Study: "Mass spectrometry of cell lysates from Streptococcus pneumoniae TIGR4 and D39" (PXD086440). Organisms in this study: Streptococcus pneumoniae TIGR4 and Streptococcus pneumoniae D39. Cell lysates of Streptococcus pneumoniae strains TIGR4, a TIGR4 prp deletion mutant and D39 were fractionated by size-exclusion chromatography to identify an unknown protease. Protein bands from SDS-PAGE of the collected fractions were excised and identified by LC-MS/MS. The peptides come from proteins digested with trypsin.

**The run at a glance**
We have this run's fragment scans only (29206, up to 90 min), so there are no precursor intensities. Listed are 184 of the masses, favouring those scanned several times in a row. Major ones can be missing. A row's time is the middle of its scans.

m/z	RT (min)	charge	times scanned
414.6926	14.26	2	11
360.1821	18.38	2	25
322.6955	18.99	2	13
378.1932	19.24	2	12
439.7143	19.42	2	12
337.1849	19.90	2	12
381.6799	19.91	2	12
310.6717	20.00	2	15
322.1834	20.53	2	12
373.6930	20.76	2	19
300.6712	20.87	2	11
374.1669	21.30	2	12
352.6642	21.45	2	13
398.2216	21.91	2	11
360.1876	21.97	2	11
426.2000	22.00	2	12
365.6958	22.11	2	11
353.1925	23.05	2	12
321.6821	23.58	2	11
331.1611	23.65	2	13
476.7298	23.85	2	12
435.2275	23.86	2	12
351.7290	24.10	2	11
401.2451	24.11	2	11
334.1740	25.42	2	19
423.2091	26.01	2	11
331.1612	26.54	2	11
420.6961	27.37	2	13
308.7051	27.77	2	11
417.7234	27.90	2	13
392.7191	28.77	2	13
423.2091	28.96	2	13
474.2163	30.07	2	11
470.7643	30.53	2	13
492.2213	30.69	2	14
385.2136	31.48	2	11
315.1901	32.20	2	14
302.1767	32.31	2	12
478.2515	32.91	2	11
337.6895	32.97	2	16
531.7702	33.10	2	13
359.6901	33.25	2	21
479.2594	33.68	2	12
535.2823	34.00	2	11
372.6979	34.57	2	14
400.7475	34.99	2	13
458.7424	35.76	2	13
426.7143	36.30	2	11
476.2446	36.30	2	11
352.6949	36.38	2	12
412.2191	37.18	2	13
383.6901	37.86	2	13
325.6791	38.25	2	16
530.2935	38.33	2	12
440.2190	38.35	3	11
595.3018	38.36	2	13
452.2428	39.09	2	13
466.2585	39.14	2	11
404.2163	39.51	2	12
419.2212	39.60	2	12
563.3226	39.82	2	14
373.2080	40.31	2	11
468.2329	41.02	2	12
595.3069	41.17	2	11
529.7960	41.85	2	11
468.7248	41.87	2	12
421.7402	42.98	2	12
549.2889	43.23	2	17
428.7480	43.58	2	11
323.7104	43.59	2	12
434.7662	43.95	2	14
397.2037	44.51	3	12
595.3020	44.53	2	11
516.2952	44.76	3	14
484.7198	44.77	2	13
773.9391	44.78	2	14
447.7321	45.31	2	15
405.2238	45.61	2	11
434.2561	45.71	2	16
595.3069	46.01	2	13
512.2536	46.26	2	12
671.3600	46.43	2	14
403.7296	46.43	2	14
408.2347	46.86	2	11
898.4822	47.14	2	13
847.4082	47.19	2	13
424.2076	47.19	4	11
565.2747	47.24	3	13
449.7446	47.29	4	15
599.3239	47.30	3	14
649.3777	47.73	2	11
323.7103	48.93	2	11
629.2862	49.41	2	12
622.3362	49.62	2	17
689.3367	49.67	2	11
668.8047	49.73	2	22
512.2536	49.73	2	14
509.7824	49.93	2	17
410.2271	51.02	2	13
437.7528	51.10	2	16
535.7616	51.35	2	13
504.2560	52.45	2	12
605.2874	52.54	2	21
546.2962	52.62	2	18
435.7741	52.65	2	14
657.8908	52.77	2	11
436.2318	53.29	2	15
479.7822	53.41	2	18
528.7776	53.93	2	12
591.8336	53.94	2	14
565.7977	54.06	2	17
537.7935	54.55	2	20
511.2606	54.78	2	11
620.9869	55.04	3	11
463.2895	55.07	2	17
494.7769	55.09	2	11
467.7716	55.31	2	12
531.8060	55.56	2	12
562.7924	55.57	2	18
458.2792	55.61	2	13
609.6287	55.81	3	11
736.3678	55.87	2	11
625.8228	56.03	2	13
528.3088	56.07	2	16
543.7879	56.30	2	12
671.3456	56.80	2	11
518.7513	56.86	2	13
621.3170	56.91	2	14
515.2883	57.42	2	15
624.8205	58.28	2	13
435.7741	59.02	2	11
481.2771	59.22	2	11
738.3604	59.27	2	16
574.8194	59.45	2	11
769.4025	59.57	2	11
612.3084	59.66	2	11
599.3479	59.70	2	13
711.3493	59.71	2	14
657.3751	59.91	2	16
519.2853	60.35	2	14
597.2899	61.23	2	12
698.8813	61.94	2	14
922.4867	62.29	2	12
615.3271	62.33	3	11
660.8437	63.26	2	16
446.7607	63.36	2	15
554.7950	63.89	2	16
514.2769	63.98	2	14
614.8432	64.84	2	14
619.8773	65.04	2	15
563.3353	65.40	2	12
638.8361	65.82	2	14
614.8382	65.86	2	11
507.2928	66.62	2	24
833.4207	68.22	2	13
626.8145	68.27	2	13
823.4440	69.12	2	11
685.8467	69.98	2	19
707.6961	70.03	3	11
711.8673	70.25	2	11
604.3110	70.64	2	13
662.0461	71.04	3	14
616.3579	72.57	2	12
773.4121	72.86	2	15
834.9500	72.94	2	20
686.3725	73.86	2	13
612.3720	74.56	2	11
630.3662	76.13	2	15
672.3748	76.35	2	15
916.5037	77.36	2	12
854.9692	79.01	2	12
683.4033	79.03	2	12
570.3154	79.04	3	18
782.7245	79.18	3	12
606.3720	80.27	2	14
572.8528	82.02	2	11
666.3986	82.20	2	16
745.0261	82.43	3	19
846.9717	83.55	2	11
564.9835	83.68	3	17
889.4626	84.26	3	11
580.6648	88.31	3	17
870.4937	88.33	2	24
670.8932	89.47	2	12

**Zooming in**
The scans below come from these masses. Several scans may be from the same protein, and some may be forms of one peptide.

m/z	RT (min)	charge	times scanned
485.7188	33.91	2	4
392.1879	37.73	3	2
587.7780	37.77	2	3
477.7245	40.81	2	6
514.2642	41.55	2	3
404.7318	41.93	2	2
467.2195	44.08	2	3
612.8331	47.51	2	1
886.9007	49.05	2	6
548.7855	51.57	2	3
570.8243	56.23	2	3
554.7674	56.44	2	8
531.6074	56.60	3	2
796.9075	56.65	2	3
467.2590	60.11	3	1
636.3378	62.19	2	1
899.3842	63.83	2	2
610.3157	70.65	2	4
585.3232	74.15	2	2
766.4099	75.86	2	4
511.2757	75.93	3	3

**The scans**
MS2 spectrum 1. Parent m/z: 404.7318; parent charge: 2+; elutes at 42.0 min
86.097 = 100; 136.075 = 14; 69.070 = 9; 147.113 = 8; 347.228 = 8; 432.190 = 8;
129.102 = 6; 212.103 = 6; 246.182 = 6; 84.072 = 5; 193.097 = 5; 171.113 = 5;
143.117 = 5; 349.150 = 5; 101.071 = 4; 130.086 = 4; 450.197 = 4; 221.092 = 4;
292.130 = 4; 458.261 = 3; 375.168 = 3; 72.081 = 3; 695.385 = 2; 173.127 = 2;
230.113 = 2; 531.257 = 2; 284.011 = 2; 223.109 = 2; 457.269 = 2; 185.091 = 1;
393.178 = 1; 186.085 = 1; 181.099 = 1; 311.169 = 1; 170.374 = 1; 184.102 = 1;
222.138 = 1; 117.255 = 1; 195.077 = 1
Fragment matches: 147.11 = y1 +K | 246.18 = y2 +V | 347.23 = y3 +T | 171.11 = b2 +IG | 129.10 = y1-H2O | 130.09 = y1-NH3 | 458.26 = y4-NH3 | 311.17 = y5-NH3++ | 143.12 = a2 | 193.10 = GY-CO internal | 212.10 = QT-H2O internal | 221.09 = GY internal | 230.11 = QT internal | 292.13 = YQ internal | 349.15 = GYQ internal | 375.17 = YQT-H2O internal | 393.18 = YQT internal | 450.20 = GYQT internal | 72.08 = V immonium | 86.10 = L/I immonium | 101.07 = Q immonium | 136.08 = Y immonium
Assignment: IGYQTVK
Confidence in the match: very strong
Could also be: nothing close
From: Arginine--tRNA ligase (argS, Q04I94)

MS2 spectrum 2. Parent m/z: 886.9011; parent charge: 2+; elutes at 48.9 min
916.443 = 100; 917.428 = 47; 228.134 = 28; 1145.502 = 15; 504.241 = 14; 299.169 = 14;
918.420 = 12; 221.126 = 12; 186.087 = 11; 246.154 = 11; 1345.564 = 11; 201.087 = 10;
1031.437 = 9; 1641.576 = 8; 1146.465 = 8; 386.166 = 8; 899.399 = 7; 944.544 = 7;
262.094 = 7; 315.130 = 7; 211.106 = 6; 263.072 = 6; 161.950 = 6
Fragment matches: 246.15 = y2 +AR | 504.24 = y4 +EE | 916.44 = y8 | 1145.50 = y10 +ND | 1345.56 = y12 +AE | 228.13 = b2 +IN | 299.17 = b3 +A | 899.40 = y8-NH3 | 211.11 = b2-NH3 | 186.09 = NA internal | 201.09 = AE internal | 315.13 = NAE internal | 386.17 = NAEA internal
Assignment: INAEAENDPSLDEEAR
Confidence in the match: strong
Could also be: nothing close
From: Arginine--tRNA ligase (argS, Q04I94)

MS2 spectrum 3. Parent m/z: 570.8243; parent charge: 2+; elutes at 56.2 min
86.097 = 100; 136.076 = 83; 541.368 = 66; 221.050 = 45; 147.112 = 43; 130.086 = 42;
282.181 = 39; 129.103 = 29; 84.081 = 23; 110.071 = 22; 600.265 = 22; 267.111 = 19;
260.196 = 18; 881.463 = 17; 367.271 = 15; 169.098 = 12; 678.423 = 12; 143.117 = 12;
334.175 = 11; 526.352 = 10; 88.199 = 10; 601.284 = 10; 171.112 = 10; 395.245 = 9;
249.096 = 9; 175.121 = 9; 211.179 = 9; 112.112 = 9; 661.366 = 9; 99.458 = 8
Fragment matches: 147.11 = y1 +K | 260.20 = y2 +I | 541.37 = y5 +PAL | 678.42 = y6 +H | 334.18 = b3 +YGI | 129.10 = y1-H2O | 130.09 = y1-NH3 | 143.12 = GI-CO internal | 169.10 = PA internal | 171.11 = GI internal | 282.18 = PAL internal | 84.08 = K-NH3 immonium | 86.10 = L/I immonium | 110.07 = H immonium | 136.08 = Y immonium
Assignment: YGIEHPALIK
Confidence in the match: very strong
Could also be: nothing close
From: Arginine--tRNA ligase (argS, Q04I94)

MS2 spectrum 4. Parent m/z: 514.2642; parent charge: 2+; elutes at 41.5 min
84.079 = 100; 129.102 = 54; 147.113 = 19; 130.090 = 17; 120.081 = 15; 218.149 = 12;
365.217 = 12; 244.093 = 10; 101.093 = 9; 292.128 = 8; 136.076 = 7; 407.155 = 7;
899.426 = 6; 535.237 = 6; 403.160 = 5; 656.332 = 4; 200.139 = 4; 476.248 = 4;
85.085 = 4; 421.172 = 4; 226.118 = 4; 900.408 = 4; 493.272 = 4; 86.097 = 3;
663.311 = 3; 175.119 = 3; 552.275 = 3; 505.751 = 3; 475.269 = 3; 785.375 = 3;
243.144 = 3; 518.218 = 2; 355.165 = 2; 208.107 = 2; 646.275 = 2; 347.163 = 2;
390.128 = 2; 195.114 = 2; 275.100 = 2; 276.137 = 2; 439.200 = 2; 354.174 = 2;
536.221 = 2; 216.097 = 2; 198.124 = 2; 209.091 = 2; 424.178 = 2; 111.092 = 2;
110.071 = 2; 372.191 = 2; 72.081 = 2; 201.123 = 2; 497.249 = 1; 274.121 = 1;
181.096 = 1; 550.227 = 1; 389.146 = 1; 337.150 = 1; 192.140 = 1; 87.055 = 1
Fragment matches: 147.11 = y1 +K | 218.15 = y2 +A | 365.22 = y3 +F | 493.27 = y4 +Q | 656.33 = y5 +Y | 785.38 = y6 +E | 899.43 = y7 +N | 243.14 = b2 +KN | 372.19 = b3 +E | 663.31 = b5 +YQ | 129.10 = y1-H2O | 200.14 = y2-H2O | 201.12 = y2-NH3 | 475.27 = y4-H2O | 476.25 = y4-NH3 | 226.12 = b2-NH3 | 354.17 = b3-H2O | 355.17 = b3-NH3 | 518.22 = b4-NH3 | 646.28 = b5-NH3 | 505.75 = parent-NH3++ | 389.15 = NEY-H2O internal | 403.16 = EYQ-H2O internal | 407.16 = NEY internal | 421.17 = EYQ internal | 84.08 = K-NH3 immonium | 87.06 = N immonium | 120.08 = F immonium | 136.08 = Y immonium
Assignment: KNEYQFAK
Confidence in the match: very strong
Could also be: nothing close
From: Arginine--tRNA ligase (argS, Q04I94)

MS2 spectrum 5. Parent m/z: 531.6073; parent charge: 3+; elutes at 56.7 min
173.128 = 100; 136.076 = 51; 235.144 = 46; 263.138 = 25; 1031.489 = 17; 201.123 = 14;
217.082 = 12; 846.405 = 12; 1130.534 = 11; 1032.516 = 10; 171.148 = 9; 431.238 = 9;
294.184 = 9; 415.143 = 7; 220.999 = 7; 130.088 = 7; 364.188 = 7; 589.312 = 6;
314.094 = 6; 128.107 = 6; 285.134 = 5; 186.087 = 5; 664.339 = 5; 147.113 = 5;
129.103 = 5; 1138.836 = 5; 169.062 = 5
Fragment matches: 147.11 = y1 +K | 294.18 = y2 +F | 431.24 = y3 +H | 589.31 = y5 +SA | 846.41 = y7 +EQ | 1031.49 = y9 +GQ | 201.12 = b2 +SI | 364.19 = b3 +Y | 129.10 = y1-H2O | 130.09 = y1-NH3 | 173.13 = a2 | 186.09 = GQ internal | 235.14 = YV-CO internal | 263.14 = YV internal | 285.13 = HF internal | 136.08 = Y immonium
Assignment: SIYVVGQEQSAHFK
Confidence in the match: very strong
Could also be: nothing close
From: Arginine--tRNA ligase (argS, Q04I94)

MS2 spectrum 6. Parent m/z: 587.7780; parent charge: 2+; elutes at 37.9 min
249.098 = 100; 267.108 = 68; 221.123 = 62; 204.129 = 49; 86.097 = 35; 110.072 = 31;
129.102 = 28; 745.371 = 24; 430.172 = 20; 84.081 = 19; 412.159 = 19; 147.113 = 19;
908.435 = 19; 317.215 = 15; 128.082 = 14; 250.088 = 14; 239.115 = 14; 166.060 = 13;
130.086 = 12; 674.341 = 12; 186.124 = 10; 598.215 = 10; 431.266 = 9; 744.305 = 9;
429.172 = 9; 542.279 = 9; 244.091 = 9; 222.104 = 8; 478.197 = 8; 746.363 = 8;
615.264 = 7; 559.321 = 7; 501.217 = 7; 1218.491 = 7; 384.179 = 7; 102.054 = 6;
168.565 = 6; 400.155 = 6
Fragment matches: 147.11 = y1 +K | 317.22 = y3 +IG | 431.27 = y4 +N | 559.32 = y5 +Q | 674.34 = y6 +D | 745.37 = y7 +A | 908.44 = y8 +Y | 267.11 = b2 +EH | 430.17 = b3 +Y | 501.22 = b4 +A | 744.31 = b6 +DQ | 129.10 = y1-H2O | 130.09 = y1-NH3 | 186.12 = y2-H2O | 249.10 = b2-H2O | 412.16 = b3-H2O | 598.22 = b5-H2O | 102.05 = a1 | 239.12 = a2 | 244.09 = DQ internal | 429.17 = ADQN internal | 84.08 = K-NH3 immonium | 86.10 = L/I immonium | 110.07 = H immonium
Assignment: EHYADQNIGK
Confidence in the match: very strong
Could also be: nothing close
From: Arginine--tRNA ligase (argS, Q04I94)

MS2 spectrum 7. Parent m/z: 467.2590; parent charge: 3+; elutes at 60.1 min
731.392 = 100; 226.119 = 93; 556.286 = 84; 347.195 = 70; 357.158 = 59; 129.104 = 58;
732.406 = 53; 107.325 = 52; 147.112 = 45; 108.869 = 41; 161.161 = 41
Fragment matches: 147.11 = y1 +K | 347.20 = y3 +AE | 731.39 = y7 | 556.29 = b5 | 226.12 = PQ internal | 357.16 = PQM internal
Assignment: KAPQMIAAELAEK
Confidence in the match: strong
Could also be: nothing close
From: Arginine--tRNA ligase (argS, Q04I94)

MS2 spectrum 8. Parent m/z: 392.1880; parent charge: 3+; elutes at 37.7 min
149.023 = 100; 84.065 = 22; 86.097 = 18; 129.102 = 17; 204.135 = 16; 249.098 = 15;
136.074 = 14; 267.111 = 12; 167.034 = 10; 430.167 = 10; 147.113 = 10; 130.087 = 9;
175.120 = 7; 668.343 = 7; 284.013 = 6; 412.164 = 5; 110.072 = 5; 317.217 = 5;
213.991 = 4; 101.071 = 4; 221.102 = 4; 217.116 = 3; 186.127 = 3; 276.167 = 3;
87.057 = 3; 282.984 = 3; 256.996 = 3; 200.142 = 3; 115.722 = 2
Same neutral mass as scan 6, at another charge and at about the same time. Recurring here: that scan's b2, b3, y1 and y3.
Fragment matches: 147.11 = y1 +K | 204.14 = y2 +G | 317.22 = y3 +I | 267.11 = b2 +EH | 430.17 = b3 +Y | 129.10 = y1-H2O | 130.09 = y1-NH3 | 249.10 = b2-H2O | 412.16 = b3-H2O | 86.10 = L/I immonium | 87.06 = N immonium | 101.07 = Q immonium | 110.07 = H immonium | 136.07 = Y immonium
Assignment: EHYADQNIGK
Confidence in the match: very strong
Could also be: nothing close
From: Arginine--tRNA ligase (argS, Q04I94)

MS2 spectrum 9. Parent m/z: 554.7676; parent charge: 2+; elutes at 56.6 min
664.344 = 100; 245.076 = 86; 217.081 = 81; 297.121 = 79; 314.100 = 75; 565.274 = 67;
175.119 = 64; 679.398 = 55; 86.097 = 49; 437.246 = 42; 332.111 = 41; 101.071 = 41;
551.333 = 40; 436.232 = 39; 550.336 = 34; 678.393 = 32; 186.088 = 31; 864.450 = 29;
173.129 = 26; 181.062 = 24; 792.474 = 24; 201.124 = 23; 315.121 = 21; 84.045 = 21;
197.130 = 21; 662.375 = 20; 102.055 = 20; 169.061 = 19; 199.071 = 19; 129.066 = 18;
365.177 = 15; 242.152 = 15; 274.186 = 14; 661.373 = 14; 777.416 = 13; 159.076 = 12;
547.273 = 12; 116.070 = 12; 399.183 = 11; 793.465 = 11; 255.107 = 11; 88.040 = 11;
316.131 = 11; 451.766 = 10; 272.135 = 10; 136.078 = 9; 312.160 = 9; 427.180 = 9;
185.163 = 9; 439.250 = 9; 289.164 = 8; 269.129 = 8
Fragment matches: 175.12 = y1 +R | 289.16 = y2 +N | 436.23 = y3 +F | 565.27 = y4 +E | 664.34 = y5 +V | 777.42 = y6 +L | 864.45 = y7 +S | 245.08 = b2 +DE | 332.11 = b3 +S | 272.14 = y2-NH3 | 547.27 = y4-H2O | 314.10 = b3-H2O | 427.18 = b4-H2O | 88.04 = a1 | 217.08 = a2 | 173.13 = SL-CO internal | 201.12 = SL internal | 84.05 = E-H2O immonium | 86.10 = L/I immonium | 102.06 = E immonium
Assignment: DESLVEFNR
Confidence in the match: very strong
Could also be: nothing close
From: Arginine--tRNA ligase (argS, Q04I94)

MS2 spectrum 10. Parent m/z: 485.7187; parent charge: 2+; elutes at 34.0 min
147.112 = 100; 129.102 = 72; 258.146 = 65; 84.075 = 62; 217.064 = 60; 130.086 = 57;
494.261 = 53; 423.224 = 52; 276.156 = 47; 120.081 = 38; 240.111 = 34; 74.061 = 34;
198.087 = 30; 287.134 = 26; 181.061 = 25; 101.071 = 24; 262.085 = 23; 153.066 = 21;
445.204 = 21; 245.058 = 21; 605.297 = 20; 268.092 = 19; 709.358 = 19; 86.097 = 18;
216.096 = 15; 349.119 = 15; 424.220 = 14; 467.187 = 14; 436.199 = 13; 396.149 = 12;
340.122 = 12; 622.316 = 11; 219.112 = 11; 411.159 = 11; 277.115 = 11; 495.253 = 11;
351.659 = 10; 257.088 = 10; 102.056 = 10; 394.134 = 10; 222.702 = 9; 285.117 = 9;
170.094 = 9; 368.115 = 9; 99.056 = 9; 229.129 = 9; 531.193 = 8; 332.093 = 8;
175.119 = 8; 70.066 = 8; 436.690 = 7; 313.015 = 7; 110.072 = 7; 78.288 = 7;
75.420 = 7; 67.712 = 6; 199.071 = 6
Fragment matches: 147.11 = y1 +K | 276.16 = y2 +E | 423.22 = y3 +F | 494.26 = y4 +A | 622.32 = y5 +Q | 709.36 = y6 +S | 262.09 = b2 +M[Oxidation]N | 349.12 = b3 +S | 129.10 = y1-H2O | 130.09 = y1-NH3 | 258.15 = y2-H2O | 605.30 = y5-NH3 | 198.09 = b2-CH4SO | 245.06 = b2-NH3 | 285.12 = b3-CH4SO | 332.09 = b3-NH3 | 531.19 = b5-NH3 | 216.10 = SQ internal | 219.11 = AF internal | 287.13 = SQA internal | 101.07 = Q immonium | 102.06 = E immonium | 120.08 = F immonium
Assignment: M[Oxidation]NSQAFEK
Confidence in the match: very strong
Could also be: nothing close
From: Arginine--tRNA ligase (argS, Q04I94)

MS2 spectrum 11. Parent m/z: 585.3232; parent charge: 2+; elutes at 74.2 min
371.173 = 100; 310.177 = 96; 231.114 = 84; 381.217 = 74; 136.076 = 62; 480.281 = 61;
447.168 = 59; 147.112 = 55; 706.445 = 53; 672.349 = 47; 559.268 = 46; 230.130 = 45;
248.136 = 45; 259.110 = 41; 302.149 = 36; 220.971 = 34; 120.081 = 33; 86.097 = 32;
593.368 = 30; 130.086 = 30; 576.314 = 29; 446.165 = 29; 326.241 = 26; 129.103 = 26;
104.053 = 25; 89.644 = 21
Fragment matches: 147.11 = y1 +K | 310.18 = y2 +Y | 381.22 = y3 +A | 480.28 = y4 +V | 593.37 = y5 +I | 706.45 = y6 +L | 129.10 = y1-H2O | 130.09 = y1-NH3 | 259.11 = b2-NH3 | 447.17 = b4-NH3 | 559.27 = b5-H2O | 672.35 = b6-H2O | 248.14 = a2 | 576.31 = parent-H2O++ | 326.24 = LIV internal | 86.10 = L/I immonium | 104.05 = M immonium | 120.08 = F immonium | 136.08 = Y immonium
Assignment: QFGMLIVAYK
Confidence in the match: very strong
Could also be: nothing close
From: Arginine--tRNA ligase (argS, Q04I94)

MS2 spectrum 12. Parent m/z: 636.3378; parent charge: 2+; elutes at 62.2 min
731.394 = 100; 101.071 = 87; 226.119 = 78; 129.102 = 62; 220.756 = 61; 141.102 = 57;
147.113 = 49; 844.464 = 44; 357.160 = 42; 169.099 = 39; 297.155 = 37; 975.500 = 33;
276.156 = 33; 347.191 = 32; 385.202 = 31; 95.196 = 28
Relative to scan 7, the neutral mass is about 128.09 Da lighter. Shared peaks include that scan's y1, y3 and y7.
Fragment matches: 147.11 = y1 +K | 276.16 = y2 +E | 347.19 = y3 +A | 731.39 = y7 | 844.46 = y8 +I | 975.50 = y9 +M | 169.10 = b2 +AP | 297.16 = b3 +Q | 129.10 = y1-H2O | 141.10 = a2 | 226.12 = PQ internal | 357.16 = PQM internal | 101.07 = Q immonium
Assignment: APQMIAAELAEK
Confidence in the match: very strong
Could also be: nothing close
From: Arginine--tRNA ligase (argS, Q04I94)

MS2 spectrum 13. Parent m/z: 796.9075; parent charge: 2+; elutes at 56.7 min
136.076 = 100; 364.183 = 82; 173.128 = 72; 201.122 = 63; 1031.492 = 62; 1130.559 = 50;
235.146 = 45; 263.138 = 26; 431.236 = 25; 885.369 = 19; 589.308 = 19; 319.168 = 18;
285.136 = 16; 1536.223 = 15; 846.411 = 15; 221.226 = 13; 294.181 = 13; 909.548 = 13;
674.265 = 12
Same neutral mass as scan 5, at another charge and at about the same time. Shared peaks include that scan's b2, b3, y2, y3, y5, y7 and y9.
Fragment matches: 294.18 = y2 +FK | 431.24 = y3 +H | 589.31 = y5 +SA | 846.41 = y7 +EQ | 1031.49 = y9 +GQ | 1130.56 = y10 +V | 201.12 = b2 +SI | 364.18 = b3 +Y | 173.13 = a2 | 235.15 = YV-CO internal | 263.14 = YV internal | 285.14 = HF internal | 136.08 = Y immonium
Assignment: SIYVVGQEQSAHFK
Confidence in the match: very strong
Could also be: nothing close
From: Arginine--tRNA ligase (argS, Q04I94)

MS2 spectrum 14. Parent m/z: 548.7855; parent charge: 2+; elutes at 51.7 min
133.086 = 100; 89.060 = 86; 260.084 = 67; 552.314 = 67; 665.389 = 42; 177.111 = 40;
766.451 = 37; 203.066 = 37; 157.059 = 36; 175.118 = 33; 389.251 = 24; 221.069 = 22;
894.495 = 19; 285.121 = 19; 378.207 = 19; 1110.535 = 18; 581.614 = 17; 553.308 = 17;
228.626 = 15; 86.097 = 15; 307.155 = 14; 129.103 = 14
Fragment matches: 175.12 = y1 +R | 389.25 = y3 +IT | 552.31 = y4 +Y | 665.39 = y5 +L | 766.45 = y6 +T | 894.50 = y8 +GA | 203.07 = b2 +SD | 260.08 = b3 +G | 86.10 = L/I immonium
Assignment: SDGATLYITR
Confidence in the match: very strong
Could also be: nothing close
From: Arginine--tRNA ligase (argS, Q04I94)

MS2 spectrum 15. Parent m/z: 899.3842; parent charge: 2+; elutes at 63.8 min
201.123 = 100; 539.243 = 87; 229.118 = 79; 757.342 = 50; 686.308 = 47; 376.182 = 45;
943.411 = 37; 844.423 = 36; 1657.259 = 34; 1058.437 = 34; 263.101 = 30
Fragment matches: 539.24 = y4 | 686.31 = y5 +F | 757.34 = y6 +A | 943.41 = y8 +GE | 229.12 = b2 +VE | 376.18 = b3 +F | 201.12 = a2 | 263.10 = FD internal
Assignment: VEFDSYNGEAFYNDK
Confidence in the match: strong
Could also be: nothing close
From: Arginine--tRNA ligase (argS, Q04I94)

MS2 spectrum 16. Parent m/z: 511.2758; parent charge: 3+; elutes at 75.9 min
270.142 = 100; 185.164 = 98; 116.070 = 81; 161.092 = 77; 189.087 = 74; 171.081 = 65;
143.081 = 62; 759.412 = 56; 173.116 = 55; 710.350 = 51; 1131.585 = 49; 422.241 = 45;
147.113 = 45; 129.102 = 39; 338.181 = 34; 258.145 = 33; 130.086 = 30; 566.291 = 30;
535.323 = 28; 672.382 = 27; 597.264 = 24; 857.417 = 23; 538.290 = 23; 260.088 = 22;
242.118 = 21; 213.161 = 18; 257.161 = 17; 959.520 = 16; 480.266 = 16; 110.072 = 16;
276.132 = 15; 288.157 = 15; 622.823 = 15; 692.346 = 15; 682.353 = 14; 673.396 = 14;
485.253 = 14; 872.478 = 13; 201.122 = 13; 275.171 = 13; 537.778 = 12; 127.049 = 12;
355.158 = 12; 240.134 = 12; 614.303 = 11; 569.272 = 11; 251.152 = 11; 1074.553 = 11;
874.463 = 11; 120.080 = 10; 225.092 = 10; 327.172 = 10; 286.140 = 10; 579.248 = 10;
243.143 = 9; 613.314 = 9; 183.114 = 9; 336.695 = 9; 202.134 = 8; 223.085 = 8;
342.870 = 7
Fragment matches: 147.11 = y1 +K | 275.17 = y2 +Q | 422.24 = y3 +F | 535.32 = y4 +I | 672.38 = y5 +H | 336.70 = y5++ | 759.41 = y6 +S | 959.52 = y8 +SL | 480.27 = y8++ | 1074.55 = y9 +D | 537.78 = y9++ | 1131.59 = y10 +G | 566.29 = y10++ | 189.09 = b2 +ST | 288.16 = b3 +V | 129.10 = y1-H2O | 130.09 = y1-NH3 | 257.16 = y2-H2O | 258.15 = y2-NH3 | 270.14 = b3-H2O | 161.09 = a2 | 183.11 = TV-H2O internal | 185.16 = VI-CO internal | 201.12 = TV internal | 213.16 = VI internal | 251.15 = HI internal | 260.09 = GDS internal | 276.13 = FQ internal | 286.14 = IGD internal | 338.18 = LSH internal | 485.25 = SHIF internal | 110.07 = H immonium | 120.08 = F immonium
Assignment: STVIGDSLSHIFQK
Confidence in the match: very strong
Could also be: nothing close
From: Arginine--tRNA ligase (argS, Q04I94)

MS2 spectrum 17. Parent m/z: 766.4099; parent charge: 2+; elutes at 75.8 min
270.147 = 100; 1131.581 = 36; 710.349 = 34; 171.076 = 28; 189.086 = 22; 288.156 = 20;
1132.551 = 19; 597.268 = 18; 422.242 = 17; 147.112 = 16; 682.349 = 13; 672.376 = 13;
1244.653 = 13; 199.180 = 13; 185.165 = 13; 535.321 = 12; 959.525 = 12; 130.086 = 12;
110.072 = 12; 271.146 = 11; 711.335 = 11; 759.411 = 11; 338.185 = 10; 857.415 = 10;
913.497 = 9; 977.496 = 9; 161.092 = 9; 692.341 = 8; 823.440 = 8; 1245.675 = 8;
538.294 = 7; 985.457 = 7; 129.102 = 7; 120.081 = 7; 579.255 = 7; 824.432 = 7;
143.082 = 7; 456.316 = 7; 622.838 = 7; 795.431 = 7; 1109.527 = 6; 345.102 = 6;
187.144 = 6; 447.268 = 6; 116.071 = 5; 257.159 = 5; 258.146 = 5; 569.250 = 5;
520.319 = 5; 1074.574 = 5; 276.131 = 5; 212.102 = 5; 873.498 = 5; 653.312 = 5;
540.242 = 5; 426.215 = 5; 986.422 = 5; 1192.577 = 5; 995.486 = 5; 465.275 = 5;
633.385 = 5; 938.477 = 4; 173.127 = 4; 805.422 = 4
Same neutral mass as scan 16, in a different charge state and at about the same time. Shared peaks include that scan's y1, y3, y4, y5, y6, y8, y9 and y10.
Fragment matches: 147.11 = y1 +K | 422.24 = y3 +FQ | 535.32 = y4 +I | 672.38 = y5 +H | 759.41 = y6 +S | 959.53 = y8 +SL | 1074.57 = y9 +D | 1131.58 = y10 +G | 1244.65 = y11 +I | 622.84 = y11++ | 189.09 = b2 +ST | 288.16 = b3 +V | 129.10 = y1-H2O | 130.09 = y1-NH3 | 257.16 = y2-H2O | 258.15 = y2-NH3 | 171.08 = b2-H2O | 270.15 = b3-H2O | 161.09 = a2 | 276.13 = FQ internal | 110.07 = H immonium | 120.08 = F immonium
Assignment: STVIGDSLSHIFQK
Confidence in the match: very strong
Could also be: nothing close
From: Arginine--tRNA ligase (argS, Q04I94)

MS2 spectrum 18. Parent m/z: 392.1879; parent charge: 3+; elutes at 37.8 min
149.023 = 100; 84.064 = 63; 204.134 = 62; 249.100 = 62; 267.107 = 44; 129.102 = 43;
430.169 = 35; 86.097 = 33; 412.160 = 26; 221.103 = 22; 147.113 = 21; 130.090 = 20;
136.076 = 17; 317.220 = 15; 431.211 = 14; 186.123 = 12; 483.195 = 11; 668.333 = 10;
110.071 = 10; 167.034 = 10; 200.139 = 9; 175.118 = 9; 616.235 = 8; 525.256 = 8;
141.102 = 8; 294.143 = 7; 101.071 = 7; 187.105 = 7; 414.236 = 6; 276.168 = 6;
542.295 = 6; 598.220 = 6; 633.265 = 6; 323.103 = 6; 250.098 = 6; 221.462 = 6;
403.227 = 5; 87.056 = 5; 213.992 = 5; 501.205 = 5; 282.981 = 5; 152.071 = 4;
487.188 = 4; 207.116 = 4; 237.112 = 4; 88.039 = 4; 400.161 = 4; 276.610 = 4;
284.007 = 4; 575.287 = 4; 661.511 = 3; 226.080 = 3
The same precursor as scan 8 and at about the same time. Shared peaks include scan 8's b2, b3, y1, y2 and y3.
Fragment matches: 147.11 = y1 +K | 204.13 = y2 +G | 317.22 = y3 +I | 267.11 = b2 +EH | 430.17 = b3 +Y | 501.21 = b4 +A | 616.24 = b5 +D | 129.10 = y1-H2O | 186.12 = y2-H2O | 187.11 = y2-NH3 | 414.24 = y4-NH3 | 542.30 = y5-NH3 | 249.10 = b2-H2O | 412.16 = b3-H2O | 483.20 = b4-H2O | 598.22 = b5-H2O | 86.10 = L/I immonium | 87.06 = N immonium | 88.04 = D immonium | 101.07 = Q immonium | 110.07 = H immonium | 136.08 = Y immonium
Assignment: EHYADQNIGK
Confidence in the match: very strong
Could also be: nothing close
From: Arginine--tRNA ligase (argS, Q04I94)

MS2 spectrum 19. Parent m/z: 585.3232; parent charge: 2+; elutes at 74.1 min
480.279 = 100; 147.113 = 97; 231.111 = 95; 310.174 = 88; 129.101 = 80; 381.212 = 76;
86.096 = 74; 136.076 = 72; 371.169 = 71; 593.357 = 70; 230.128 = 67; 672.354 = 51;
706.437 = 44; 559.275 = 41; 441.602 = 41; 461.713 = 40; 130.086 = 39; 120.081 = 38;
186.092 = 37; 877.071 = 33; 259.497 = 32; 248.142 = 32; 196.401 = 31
Same precursor as scan 11 and at about the same time. Recurring here: scan 11's y1, y2, y3, y4, y5 and y6.
Fragment matches: 147.11 = y1 +K | 310.17 = y2 +Y | 381.21 = y3 +A | 480.28 = y4 +V | 593.36 = y5 +I | 706.44 = y6 +L | 129.10 = y1-H2O | 130.09 = y1-NH3 | 559.28 = b5-H2O | 672.35 = b6-H2O | 248.14 = a2 | 86.10 = L/I immonium | 120.08 = F immonium | 136.08 = Y immonium
Assignment: QFGMLIVAYK
Confidence in the match: very strong
Could also be: nothing close
From: Arginine--tRNA ligase (argS, Q04I94)

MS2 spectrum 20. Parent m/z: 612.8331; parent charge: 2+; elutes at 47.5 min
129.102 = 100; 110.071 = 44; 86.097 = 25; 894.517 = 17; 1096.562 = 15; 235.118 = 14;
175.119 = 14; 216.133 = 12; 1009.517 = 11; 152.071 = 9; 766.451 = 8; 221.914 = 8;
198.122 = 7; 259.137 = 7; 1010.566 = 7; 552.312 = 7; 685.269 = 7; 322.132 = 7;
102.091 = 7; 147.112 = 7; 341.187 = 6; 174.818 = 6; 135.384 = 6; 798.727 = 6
Compared with scan 14, the neutral mass is about 128.10 Da heavier. Recurring here: that scan's y1, y4 and y6.
Fragment matches: 175.12 = y1 +R | 552.31 = y4 +YIT | 766.45 = y6 +TL | 894.52 = y8 +GA | 1009.52 = y9 +D | 1096.56 = y10 +S | 216.13 = b2 +KS | 259.14 = y2-NH3 | 198.12 = b2-H2O | 86.10 = L/I immonium
Assignment: KSDGATLYITR
Confidence in the match: very strong
Could also be: nothing close
From: Arginine--tRNA ligase (argS, Q04I94)

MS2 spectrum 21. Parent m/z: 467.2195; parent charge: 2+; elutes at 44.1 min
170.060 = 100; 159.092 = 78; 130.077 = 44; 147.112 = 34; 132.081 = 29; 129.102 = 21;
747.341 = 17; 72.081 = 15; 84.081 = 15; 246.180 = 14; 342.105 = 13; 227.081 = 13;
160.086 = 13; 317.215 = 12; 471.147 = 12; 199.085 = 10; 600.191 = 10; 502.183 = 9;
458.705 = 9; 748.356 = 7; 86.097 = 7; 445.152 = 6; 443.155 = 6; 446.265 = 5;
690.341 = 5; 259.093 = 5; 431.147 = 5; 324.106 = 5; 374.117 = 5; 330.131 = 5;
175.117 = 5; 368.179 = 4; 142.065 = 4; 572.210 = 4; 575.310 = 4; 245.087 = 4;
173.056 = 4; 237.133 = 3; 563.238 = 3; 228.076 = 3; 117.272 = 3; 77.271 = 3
Fragment matches: 147.11 = y1 +K | 246.18 = y2 +V | 317.22 = y3 +A | 446.27 = y4 +E | 575.31 = y5 +E | 690.34 = y6 +D | 747.34 = y7 +G | 129.10 = y1-H2O | 458.71 = parent-NH3++ | 330.13 = EEA internal | 374.12 = DEE internal | 445.15 = DEEA internal | 72.08 = V immonium | 84.08 = K-NH3 immonium | 159.09 = W immonium
Assignment: WGDEEAVK
Confidence in the match: very strong
Could also be: nothing close
From: Arginine--tRNA ligase (argS, Q04I94)

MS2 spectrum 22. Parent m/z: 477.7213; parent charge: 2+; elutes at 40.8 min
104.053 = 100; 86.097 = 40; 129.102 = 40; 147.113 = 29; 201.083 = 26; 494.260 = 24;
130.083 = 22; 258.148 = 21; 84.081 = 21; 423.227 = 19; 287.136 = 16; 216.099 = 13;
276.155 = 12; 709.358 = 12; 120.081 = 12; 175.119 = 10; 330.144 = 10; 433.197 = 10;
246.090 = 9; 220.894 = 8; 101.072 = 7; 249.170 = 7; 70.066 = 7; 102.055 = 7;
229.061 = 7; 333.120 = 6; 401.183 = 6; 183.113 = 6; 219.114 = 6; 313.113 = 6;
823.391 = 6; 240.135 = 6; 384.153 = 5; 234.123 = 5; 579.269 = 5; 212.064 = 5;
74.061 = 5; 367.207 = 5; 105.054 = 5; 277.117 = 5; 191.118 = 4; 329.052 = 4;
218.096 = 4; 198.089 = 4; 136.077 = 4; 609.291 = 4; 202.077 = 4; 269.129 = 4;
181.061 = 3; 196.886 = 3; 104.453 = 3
Compared with scan 10, the neutral mass is about 15.99 Da lighter. Recurring here: scan 10's y1, y2, y3, y4 and y6. Moved by the same mass: that scan's b2 to 246.09, b3 to 333.12.
Fragment matches: 147.11 = y1 +K | 276.16 = y2 +E | 423.23 = y3 +F | 494.26 = y4 +A | 709.36 = y6 +SQ | 823.39 = y7 +N | 246.09 = b2 +MN | 333.12 = b3 +S | 129.10 = y1-H2O | 258.15 = y2-H2O | 229.06 = b2-NH3 | 218.10 = a2 | 191.12 = AF-CO internal | 198.09 = SQ-H2O internal | 216.10 = SQ internal | 219.11 = AF internal | 277.12 = FE internal | 287.14 = SQA internal | 84.08 = K-NH3 immonium | 101.07 = Q immonium | 102.06 = E immonium | 104.05 = M immonium | 120.08 = F immonium
Assignment: MNSQAFEK
Confidence in the match: very strong
Could also be: nothing close
From: Arginine--tRNA ligase (argS, Q04I94)

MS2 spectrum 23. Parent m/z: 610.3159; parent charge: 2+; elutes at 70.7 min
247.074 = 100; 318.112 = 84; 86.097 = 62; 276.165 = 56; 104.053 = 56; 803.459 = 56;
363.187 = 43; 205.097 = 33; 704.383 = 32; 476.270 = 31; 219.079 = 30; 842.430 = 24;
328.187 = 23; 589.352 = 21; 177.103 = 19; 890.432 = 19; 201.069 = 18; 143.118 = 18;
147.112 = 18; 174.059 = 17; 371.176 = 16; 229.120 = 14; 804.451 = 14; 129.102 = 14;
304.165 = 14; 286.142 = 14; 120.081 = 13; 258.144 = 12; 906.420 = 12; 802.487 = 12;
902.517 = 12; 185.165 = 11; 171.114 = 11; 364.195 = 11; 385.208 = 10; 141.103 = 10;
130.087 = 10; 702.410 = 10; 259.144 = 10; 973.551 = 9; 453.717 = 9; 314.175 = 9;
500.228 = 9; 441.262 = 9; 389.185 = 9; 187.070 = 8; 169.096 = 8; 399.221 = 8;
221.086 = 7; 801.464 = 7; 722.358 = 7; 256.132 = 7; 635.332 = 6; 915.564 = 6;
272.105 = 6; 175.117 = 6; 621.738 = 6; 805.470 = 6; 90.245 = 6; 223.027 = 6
Fragment matches: 147.11 = y1 +K | 363.19 = y3 +SE | 476.27 = y4 +L | 589.35 = y5 +I | 704.38 = y6 +D | 803.46 = y7 +V | 902.52 = y8 +V | 973.55 = y9 +A | 247.07 = b2 +MD | 318.11 = b3 +A | 129.10 = y1-H2O | 130.09 = y1-NH3 | 258.14 = y2-H2O | 219.08 = a2 | 143.12 = AV-CO internal | 171.11 = AV internal | 187.07 = DA internal | 328.19 = VDI internal | 385.21 = DAVV internal | 86.10 = L/I immonium | 104.05 = M immonium
Assignment: MDAVVDILSEK
Confidence in the match: very strong
Could also be: nothing close
From: Arginine--tRNA ligase (argS, Q04I94)

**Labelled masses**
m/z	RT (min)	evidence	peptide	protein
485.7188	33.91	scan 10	M[Oxidation]NSQAFEK	argS
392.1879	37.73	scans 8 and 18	EHYADQNIGK	argS
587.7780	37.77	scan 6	EHYADQNIGK	argS
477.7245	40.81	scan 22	MNSQAFEK	argS
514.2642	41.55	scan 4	KNEYQFAK	argS
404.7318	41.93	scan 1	IGYQTVK	argS
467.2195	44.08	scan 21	WGDEEAVK	argS
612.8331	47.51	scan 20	KSDGATLYITR	argS
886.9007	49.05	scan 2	INAEAENDPSLDEEAR	argS
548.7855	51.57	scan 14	SDGATLYITR	argS
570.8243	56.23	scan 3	YGIEHPALIK	argS
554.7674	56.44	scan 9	DESLVEFNR	argS
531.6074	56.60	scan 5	SIYVVGQEQSAHFK	argS
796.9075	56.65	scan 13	SIYVVGQEQSAHFK	argS
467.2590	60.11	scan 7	KAPQMIAAELAEK	argS
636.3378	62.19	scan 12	APQMIAAELAEK	argS
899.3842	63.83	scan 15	VEFDSYNGEAFYNDK	argS
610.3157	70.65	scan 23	MDAVVDILSEK	argS
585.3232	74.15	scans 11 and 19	QFGMLIVAYK	argS
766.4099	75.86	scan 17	STVIGDSLSHIFQK	argS
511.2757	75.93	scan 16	STVIGDSLSHIFQK	argS

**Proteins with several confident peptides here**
- Scans 1, 2, 3, 4, 5, 6, 7, 8, 9, 10, 11, 12, 13, 14, 15, 16, 17, 18, 19, 20, 21, 22 and 23: 17 peptides of Arginine--tRNA ligase (argS, Q04I94). These scans cover residues 51-71, 101-110, 134-154, 164-173, 175-182, 196-211, 233-241, 248-273, 290-310 and 319-340 of its 563 residues.